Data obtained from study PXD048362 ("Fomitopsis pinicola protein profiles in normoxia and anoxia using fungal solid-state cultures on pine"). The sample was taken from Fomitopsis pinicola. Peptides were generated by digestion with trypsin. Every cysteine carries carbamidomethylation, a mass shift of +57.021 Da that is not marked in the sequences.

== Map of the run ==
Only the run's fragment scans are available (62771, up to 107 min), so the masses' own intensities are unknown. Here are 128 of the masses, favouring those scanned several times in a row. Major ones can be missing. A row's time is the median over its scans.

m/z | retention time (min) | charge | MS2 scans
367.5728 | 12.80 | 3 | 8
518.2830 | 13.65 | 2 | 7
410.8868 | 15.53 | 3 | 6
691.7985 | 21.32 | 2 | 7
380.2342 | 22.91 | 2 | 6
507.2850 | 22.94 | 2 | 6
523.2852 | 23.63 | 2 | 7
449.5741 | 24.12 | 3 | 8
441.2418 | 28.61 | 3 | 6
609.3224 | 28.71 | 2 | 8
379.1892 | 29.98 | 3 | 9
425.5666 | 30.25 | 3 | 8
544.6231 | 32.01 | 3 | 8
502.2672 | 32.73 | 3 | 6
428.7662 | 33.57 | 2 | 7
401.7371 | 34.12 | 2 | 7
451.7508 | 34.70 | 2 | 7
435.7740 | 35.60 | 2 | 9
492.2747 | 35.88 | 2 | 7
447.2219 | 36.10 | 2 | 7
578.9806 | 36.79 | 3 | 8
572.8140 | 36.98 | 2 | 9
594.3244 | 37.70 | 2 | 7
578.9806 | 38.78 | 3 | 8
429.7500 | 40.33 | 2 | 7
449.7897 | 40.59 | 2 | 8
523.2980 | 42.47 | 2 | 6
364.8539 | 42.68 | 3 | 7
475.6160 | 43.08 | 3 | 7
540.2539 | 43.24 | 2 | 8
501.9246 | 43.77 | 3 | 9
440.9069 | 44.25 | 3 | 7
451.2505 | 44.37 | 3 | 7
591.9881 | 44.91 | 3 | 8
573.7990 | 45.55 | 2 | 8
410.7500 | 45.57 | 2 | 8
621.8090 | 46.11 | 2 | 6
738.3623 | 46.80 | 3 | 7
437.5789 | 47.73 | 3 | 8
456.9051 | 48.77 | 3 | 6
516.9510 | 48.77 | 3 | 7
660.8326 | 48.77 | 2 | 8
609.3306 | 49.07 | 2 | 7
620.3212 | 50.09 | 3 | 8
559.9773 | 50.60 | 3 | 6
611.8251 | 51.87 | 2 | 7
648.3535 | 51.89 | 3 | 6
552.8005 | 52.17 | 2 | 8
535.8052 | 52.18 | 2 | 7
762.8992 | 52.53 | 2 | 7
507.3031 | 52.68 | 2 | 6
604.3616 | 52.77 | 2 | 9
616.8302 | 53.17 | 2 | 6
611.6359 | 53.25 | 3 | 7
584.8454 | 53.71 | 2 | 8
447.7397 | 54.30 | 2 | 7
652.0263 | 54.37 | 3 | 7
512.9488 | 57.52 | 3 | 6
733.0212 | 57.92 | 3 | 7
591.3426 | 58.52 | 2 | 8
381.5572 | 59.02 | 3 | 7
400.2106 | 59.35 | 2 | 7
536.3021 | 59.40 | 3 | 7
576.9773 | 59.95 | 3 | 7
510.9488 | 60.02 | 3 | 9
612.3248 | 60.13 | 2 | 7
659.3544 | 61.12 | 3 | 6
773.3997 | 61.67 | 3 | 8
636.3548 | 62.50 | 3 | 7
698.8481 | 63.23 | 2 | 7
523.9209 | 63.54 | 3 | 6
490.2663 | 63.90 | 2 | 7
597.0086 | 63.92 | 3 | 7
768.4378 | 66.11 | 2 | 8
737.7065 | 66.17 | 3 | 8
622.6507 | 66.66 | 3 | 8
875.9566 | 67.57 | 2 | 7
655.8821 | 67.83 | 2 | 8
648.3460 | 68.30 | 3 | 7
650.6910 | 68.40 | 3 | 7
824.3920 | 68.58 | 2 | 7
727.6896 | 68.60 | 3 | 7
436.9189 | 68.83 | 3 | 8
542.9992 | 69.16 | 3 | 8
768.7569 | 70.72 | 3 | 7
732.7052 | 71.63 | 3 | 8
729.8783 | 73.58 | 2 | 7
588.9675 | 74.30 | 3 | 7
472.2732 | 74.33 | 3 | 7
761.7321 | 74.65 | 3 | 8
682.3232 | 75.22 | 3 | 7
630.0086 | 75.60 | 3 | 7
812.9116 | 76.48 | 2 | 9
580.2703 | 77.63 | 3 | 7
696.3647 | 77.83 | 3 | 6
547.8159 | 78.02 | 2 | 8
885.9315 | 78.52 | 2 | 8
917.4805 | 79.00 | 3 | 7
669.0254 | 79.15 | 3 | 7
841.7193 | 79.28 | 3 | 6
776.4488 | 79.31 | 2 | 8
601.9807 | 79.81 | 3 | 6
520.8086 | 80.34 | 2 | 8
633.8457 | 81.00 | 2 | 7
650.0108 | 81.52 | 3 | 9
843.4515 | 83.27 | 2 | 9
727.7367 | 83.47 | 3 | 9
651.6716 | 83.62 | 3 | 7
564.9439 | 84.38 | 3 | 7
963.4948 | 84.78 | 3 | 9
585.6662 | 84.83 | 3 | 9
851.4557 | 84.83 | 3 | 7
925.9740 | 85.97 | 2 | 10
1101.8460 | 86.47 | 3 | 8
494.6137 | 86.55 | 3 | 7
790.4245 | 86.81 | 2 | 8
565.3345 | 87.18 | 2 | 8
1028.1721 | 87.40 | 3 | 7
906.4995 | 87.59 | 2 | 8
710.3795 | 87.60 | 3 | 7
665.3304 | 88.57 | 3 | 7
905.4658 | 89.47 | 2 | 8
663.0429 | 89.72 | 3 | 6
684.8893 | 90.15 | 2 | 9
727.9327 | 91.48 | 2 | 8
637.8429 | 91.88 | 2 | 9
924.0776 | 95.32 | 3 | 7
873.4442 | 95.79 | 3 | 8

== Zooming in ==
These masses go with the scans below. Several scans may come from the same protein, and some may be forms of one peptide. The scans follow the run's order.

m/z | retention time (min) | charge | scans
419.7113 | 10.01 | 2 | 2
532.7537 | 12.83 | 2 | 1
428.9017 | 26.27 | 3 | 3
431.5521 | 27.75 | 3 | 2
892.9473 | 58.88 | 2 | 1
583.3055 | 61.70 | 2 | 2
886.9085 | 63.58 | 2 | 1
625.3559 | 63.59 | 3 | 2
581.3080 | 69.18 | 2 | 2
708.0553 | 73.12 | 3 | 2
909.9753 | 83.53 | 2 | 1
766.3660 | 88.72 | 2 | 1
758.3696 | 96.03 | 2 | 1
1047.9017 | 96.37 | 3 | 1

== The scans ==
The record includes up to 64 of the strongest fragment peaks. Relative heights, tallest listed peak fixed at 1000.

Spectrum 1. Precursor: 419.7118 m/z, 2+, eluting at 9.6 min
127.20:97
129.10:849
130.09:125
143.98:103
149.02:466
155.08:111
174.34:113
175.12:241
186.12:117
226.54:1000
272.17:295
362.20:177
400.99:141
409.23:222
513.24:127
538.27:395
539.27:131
Fragment annotation: 175.12 y1 +R | 272.17 y2 +P | 409.23 y3 +H | 538.27 y4 +E | 362.20 y6^2 +GK
Proposed sequence: DGKEHPR
ID confidence: secure, 99%
From: Arginase/deacetylase (DAEQUDRAFT_720168, A0A165UIU3, Daedalea quercina)

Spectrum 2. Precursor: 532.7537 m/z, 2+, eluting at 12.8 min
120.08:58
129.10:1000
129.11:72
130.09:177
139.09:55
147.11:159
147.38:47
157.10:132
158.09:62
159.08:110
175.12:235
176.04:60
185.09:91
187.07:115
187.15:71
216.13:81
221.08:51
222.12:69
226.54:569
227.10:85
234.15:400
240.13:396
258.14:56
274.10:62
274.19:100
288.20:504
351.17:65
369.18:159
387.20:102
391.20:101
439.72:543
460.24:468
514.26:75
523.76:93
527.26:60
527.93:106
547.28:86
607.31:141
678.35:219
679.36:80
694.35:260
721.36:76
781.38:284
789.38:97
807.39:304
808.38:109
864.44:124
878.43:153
Fragment annotation: 175.12 y1 +R | 547.28 y4 +EKD | 694.35 y5 +F | 781.38 y6 +S | 391.20 y6^2 | 878.43 y7 +P | 439.72 y7^2 | 187.07 b2 +AD | 158.09 y1-NH3 | 159.08 a2 | 120.08 imm F | 129.11 imm R
Proposed sequence: ADPSFEKDR
ID confidence: secure, 99%
From: Diphosphomevalonate decarboxylase (FOMPIDRAFT_1140388, S8EHV4, Fomitopsis schrenkii)
Further peaks fit a co-eluting peptide: EKEAFPESK/2 at m/z 532.77, with 147.11 y1 | 234.15 y2 | 258.14 b2 | 460.24 y4 | 607.31 y5 | 678.35 y6 | 807.39 y7

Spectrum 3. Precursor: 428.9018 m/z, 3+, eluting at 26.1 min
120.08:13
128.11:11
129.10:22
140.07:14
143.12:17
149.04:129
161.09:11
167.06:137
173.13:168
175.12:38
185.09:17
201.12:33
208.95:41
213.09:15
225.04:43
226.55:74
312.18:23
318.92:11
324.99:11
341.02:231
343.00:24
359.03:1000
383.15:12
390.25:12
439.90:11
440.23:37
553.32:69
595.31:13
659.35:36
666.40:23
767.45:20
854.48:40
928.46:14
Fragment annotation: 175.12 y1 +R | 312.18 y2 +H | 440.23 y3 +Q | 553.32 y4 +L | 666.40 y5 +L | 767.45 y6 +T | 854.48 y7 +S | 201.12 b2 +TV | 173.13 a2
Proposed sequence: TVETSTLLQHR
ID confidence: secure, 99%
From: Diphosphomevalonate decarboxylase (FOMPIDRAFT_1140388, S8EHV4, Fomitopsis schrenkii)

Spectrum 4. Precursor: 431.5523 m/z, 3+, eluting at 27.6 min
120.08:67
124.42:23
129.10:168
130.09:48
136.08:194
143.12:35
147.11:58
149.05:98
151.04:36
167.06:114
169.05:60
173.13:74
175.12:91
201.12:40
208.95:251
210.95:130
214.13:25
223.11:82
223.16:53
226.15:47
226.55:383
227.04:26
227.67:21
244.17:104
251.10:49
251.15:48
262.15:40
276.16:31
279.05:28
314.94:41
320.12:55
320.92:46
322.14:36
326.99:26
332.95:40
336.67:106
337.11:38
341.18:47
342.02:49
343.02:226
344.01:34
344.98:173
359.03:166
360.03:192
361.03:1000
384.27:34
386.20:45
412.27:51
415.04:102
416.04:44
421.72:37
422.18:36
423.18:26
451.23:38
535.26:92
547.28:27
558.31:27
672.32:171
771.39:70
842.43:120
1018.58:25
Fragment annotation: 175.12 y1 +R | 262.15 y2 +S | 422.18 y3 +C | 535.26 y4 +I | 672.32 y5 +H | 336.67 y5^2 | 771.39 y6 +V | 386.20 y6^2 | 842.43 y7 +A | 421.72 y7^2 | 201.12 b2 +LS | 173.13 a2 | 136.08 imm Y
Proposed sequence: LSSYAVHICSR
ID confidence: secure, 99%
From: Diphosphomevalonate decarboxylase (FOMPIDRAFT_1140388, S8EHV4, Fomitopsis schrenkii)

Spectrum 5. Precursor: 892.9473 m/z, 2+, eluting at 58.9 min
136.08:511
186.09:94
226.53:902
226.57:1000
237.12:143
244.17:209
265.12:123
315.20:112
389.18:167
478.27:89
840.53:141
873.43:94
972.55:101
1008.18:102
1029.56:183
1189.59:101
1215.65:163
Fragment annotation: 244.17 y2 +PK | 315.20 y3 +A | 478.27 y4 +Y | 972.55 y9 | 1029.56 y10 +G | 1215.65 y12 +DA | 389.18 b4-H2O | 136.08 imm Y
Proposed sequence: AAYTYDAGPNAVIYAPK
ID confidence: probable, 90%
From: Diphosphomevalonate decarboxylase (FOMPIDRAFT_1140388, S8EHV4, Fomitopsis schrenkii)

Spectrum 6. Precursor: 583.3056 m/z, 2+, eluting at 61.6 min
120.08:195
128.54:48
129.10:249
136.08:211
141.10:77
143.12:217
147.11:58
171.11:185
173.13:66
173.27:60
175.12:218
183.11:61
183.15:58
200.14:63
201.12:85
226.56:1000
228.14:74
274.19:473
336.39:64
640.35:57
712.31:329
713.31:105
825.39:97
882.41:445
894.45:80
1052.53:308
Fragment annotation: 175.12 y1 +R | 274.19 y2 +V | 712.31 y5 +CYD | 825.39 y6 +I | 882.41 y7 +G | 1052.53 y9 +GL | 171.11 b2 +IG | 143.12 a2 | 228.14 GLG internal | 136.08 imm Y
Proposed sequence: IGLGICYDVR
ID confidence: secure, 99%
From: CN hydrolase domain-containing protein (FOMPIDRAFT_1119459, S8FU94, Fomitopsis schrenkii)

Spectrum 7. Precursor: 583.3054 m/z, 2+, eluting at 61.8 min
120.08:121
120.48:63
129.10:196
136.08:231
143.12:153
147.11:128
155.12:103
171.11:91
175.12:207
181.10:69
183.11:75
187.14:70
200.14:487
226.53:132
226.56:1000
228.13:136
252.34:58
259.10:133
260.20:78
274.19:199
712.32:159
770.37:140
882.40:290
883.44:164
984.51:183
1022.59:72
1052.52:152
The same precursor as scan 6 and at about the same time. Shared peaks include that scan's b2, y1, y2, y5 and y9.
Fragment annotation: 175.12 y1 +R | 274.19 y2 +V | 712.32 y5 +CYD | 1052.52 y9 | 171.11 b2 +IG | 143.12 a2 | 228.13 GLG internal | 136.08 imm Y
Proposed sequence: IGLGICYDVR
ID confidence: secure, 99%
From: CN hydrolase domain-containing protein (FOMPIDRAFT_1119459, S8FU94, Fomitopsis schrenkii)

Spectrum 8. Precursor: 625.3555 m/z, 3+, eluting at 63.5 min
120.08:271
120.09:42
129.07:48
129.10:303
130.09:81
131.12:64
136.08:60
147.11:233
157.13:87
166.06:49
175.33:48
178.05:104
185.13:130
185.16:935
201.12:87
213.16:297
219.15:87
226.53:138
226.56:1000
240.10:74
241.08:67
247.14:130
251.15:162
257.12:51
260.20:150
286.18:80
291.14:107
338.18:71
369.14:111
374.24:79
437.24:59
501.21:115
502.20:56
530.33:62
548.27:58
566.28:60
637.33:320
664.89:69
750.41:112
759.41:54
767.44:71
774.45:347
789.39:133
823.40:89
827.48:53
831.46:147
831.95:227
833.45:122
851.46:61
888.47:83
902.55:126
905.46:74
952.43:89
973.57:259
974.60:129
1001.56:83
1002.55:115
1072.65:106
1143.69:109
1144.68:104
Fragment annotation: 147.11 y1 +K | 374.24 y4 +GAV | 530.33 y6 +GV | 774.45 y8 +PF | 902.55 y9 +K | 973.57 y10 +A | 1072.65 y11 +V | 1143.69 y12 +A | 664.89 y14^2 +NA | 831.46 y17^2 +EGF | 213.16 b2 +LV | 129.10 y1-H2O | 130.09 y1-NH3 | 185.16 a2 | 257.12 NAA internal | 120.08 imm F
Proposed sequence: LVEGFNAAVAKPFGVGAVK
ID confidence: secure, 99%
From: Diphosphomevalonate decarboxylase (FOMPIDRAFT_1140388, S8EHV4, Fomitopsis schrenkii)

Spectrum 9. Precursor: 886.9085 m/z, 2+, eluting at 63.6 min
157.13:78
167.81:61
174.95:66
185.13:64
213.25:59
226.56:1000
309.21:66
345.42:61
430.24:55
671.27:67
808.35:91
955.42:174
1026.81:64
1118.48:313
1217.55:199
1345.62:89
Fragment annotation: 430.24 y4 | 808.35 y7 +SMC | 955.42 y8 +F | 1118.48 y9 +Y | 1217.55 y10 +V | 1345.62 y11 +Q | 185.13 b2 +AI | 157.13 a2
Proposed sequence: AIDQQVYFSMCSPAR
ID confidence: secure, 99%
From: CN hydrolase domain-containing protein (FOMPIDRAFT_1119459, S8FU94, Fomitopsis schrenkii)

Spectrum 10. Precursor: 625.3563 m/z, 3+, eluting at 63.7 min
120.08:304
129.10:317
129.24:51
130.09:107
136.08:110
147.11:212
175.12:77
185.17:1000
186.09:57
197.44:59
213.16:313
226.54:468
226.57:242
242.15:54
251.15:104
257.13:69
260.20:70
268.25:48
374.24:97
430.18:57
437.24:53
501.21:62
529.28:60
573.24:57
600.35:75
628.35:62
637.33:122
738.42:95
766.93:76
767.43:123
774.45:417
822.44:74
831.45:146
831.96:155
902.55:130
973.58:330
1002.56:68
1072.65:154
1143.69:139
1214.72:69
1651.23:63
The same precursor as scan 8 and at about the same time. The peaks in common include scan 8's y1, y4, y8, y9, y10, y11, y12 and y17^2.
Fragment annotation: 147.11 y1 +K | 374.24 y4 +GAV | 774.45 y8 | 902.55 y9 +K | 973.58 y10 +A | 1072.65 y11 +V | 1143.69 y12 +A | 1214.72 y13 +A | 738.42 y15^2 +FN | 766.93 y16^2 +G | 831.45 y17^2 +E | 213.16 b2 +LV | 129.10 y1-H2O | 130.09 y1-NH3 | 185.17 a2 | 186.09 NA internal | 242.15 AAV internal | 257.13 NAA internal | 529.28 PFGVGA internal | 120.08 imm F | 767.43 y16^2 iso1
Proposed sequence: LVEGFNAAVAKPFGVGAVK
ID confidence: secure, 99%
From: Diphosphomevalonate decarboxylase (FOMPIDRAFT_1140388, S8EHV4, Fomitopsis schrenkii)

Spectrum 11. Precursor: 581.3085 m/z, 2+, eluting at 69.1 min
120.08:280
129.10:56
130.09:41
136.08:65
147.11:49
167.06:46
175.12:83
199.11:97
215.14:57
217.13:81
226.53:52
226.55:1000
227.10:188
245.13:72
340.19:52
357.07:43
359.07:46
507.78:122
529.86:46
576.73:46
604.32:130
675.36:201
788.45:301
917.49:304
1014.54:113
Fragment annotation: 175.12 y1 +R | 604.32 y5 | 675.36 y6 +A | 788.45 y7 +L | 917.49 y8 +E | 1014.54 y9 +P | 507.78 y9^2 | 245.13 b2 +FP | 217.13 a2 | 199.11 PE-CO internal | 227.10 PE internal | 340.19 PEL internal | 120.08 imm F
Proposed sequence: FPELAMINAR
ID confidence: secure, 99%
From: CN hydrolase domain-containing protein (FOMPIDRAFT_1119459, S8FU94, Fomitopsis schrenkii)

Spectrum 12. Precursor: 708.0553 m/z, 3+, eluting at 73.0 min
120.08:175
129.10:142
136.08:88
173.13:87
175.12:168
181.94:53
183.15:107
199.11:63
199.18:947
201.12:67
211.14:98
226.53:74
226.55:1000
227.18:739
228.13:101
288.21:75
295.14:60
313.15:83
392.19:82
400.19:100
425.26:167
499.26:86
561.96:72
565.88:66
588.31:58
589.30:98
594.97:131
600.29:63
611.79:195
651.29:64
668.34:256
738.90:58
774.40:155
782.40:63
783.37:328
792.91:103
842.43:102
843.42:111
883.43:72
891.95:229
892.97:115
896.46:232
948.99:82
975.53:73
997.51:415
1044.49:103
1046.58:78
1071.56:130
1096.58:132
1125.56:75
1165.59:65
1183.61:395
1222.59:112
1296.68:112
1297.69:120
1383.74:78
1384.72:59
Fragment annotation: 175.12 y1 +R | 288.21 y2 +L | 425.26 y3 +H | 668.34 y5 +QD | 783.37 y6 +D | 392.19 y6^2 | 896.46 y7 +L | 997.51 y8 +T | 499.26 y8^2 | 1096.58 y9 +V | 1183.61 y10 +S | 1296.68 y11 +L | 1383.74 y12 +S | 792.91 y14^2 +NS | 843.42 y15^2 +T | 891.95 y16^2 +P | 594.97 y16^3 | 227.18 b2 +LI | 1165.59 y10-H2O | 883.43 y16-NH3^2 | 199.18 a2 | 173.13 SL-CO internal | 183.15 LP-CO internal | 199.11 PT internal | 201.12 SL internal | 211.14 LP internal | 295.14 PTN-H2O internal | 313.15 PTN internal | 1297.69 y11 iso1
Proposed sequence: LILPTNSSLSVTLDQDHLR
ID confidence: secure, 99%
From: Diphosphomevalonate decarboxylase (FOMPIDRAFT_1140388, S8EHV4, Fomitopsis schrenkii)

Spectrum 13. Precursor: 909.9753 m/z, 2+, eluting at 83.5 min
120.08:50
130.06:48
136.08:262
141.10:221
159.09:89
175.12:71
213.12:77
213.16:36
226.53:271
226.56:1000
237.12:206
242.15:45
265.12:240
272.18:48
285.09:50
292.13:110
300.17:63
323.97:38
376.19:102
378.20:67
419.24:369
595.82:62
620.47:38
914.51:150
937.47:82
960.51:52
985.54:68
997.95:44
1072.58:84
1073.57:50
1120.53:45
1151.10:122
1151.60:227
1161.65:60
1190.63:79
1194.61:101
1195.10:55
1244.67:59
Fragment annotation: 914.51 y8 | 985.54 y9 +A | 1072.58 y10 +S | 1244.67 y12 +TA | 213.12 b2 +[+42.0106]-AV | 376.19 b3 +Y | 136.08 imm Y
Proposed sequence: [+42.0106]-AVYQATASAPVNIACIK
ID confidence: probable, 90%
From: Diphosphomevalonate decarboxylase (FOMPIDRAFT_1140388, S8EHV4, Fomitopsis schrenkii)

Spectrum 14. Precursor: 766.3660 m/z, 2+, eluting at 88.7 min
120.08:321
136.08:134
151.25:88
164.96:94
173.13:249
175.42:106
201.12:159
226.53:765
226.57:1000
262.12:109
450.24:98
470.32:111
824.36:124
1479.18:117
Fragment annotation: 824.36 y7 | 201.12 b2 +SL | 173.13 a2 | 120.08 imm F
Proposed sequence: SLFGGFVAWEM[+15.9949]GSK
ID confidence: uncertain, 60%
Other possibilities: something else, uncertain, 40%
From: Diphosphomevalonate decarboxylase (FOMPIDRAFT_1140388, S8EHV4, Fomitopsis schrenkii), if the peptide is right

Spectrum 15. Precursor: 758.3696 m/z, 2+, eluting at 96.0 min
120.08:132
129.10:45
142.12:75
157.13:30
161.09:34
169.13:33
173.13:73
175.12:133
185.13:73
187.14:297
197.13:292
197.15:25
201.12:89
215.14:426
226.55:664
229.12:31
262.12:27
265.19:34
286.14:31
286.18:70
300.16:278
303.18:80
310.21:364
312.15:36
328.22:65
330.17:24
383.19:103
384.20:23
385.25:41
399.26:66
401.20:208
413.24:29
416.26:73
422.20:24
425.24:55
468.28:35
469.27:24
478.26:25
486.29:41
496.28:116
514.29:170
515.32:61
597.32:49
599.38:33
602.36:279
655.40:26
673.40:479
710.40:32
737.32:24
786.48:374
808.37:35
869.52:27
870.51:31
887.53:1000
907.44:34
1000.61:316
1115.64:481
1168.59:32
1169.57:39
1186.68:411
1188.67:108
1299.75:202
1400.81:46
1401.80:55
Fragment annotation: 422.20 y4 | 737.32 y6 +WE | 808.37 y7 +A | 907.44 y8 +V | 201.12 b2 +SL | 129.10 y1-H2O | 173.13 a2 | 120.08 imm F
Proposed sequence: SLFGGFVAWEMGSK
ID confidence: probable, 90%
From: Diphosphomevalonate decarboxylase (FOMPIDRAFT_1140388, S8EHV4, Fomitopsis schrenkii)

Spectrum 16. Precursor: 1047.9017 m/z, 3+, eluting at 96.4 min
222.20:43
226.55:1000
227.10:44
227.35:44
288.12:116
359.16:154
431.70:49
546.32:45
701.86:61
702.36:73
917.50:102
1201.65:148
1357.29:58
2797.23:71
Fragment annotation: 546.32 y5 | 917.50 y9 | 1201.65 y12 +GQV | 288.12 b3 +[+42.0106]-SSA | 359.16 b4 +A | 701.86 b13^2
Proposed sequence: [+42.0106]-SSAAAPEFKPFNLALIQLGQVGADKTANLK
ID confidence: uncertain, 60%
Other possibilities: something else, uncertain, 40%
From: CN hydrolase domain-containing protein (FOMPIDRAFT_1119459, S8FU94, Fomitopsis schrenkii), if the peptide is right

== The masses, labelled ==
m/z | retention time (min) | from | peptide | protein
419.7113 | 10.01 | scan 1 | DGKEHPR | Arginase/deacetylase (A0A165UIU3)
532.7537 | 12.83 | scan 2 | ADPSFEKDR | Diphosphomevalonate decarboxylase (S8EHV4)
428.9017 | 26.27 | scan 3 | TVETSTLLQHR | Diphosphomevalonate decarboxylase (S8EHV4)
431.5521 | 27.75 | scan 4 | LSSYAVHICSR | Diphosphomevalonate decarboxylase (S8EHV4)
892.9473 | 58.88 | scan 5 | AAYTYDAGPNAVIYAPK | Diphosphomevalonate decarboxylase (S8EHV4)
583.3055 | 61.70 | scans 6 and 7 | IGLGICYDVR | CN hydrolase domain-containing protein (S8FU94)
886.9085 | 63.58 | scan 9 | AIDQQVYFSMCSPAR | CN hydrolase domain-containing protein (S8FU94)
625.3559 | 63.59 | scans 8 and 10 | LVEGFNAAVAKPFGVGAVK | Diphosphomevalonate decarboxylase (S8EHV4)
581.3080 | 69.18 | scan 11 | FPELAMINAR | CN hydrolase domain-containing protein (S8FU94)
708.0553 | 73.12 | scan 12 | LILPTNSSLSVTLDQDHLR | Diphosphomevalonate decarboxylase (S8EHV4)
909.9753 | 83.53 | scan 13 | [+42.0106]-AVYQATASAPVNIACIK | Diphosphomevalonate decarboxylase (S8EHV4)
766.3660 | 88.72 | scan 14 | SLFGGFVAWEM[+15.9949]GSK (uncertain) | Diphosphomevalonate decarboxylase (S8EHV4), if the peptide is right
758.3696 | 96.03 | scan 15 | SLFGGFVAWEMGSK | Diphosphomevalonate decarboxylase (S8EHV4)
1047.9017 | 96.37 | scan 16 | [+42.0106]-SSAAAPEFKPFNLALIQLGQVGADKTANLK (uncertain) | CN hydrolase domain-containing protein (S8FU94), if the peptide is right

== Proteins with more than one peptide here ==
- Scans 2, 3, 4, 5, 8, 10, 12, 13 and 15: 8 peptides of Diphosphomevalonate decarboxylase (FOMPIDRAFT_1140388, S8EHV4, Fomitopsis schrenkii). These scans cover residues 2-18, 27-45, 52-60, 100-110, 160-173, 216-226, 302-318 and 354-372 of its 401 residues. Scan 14 may belong here too.
- Scans 6, 7, 9 and 11: 3 peptides of CN hydrolase domain-containing protein (FOMPIDRAFT_1119459, S8FU94, Fomitopsis schrenkii). These scans cover residues 178-197 and 226-240 of its 310 residues. Scan 16 may belong here too.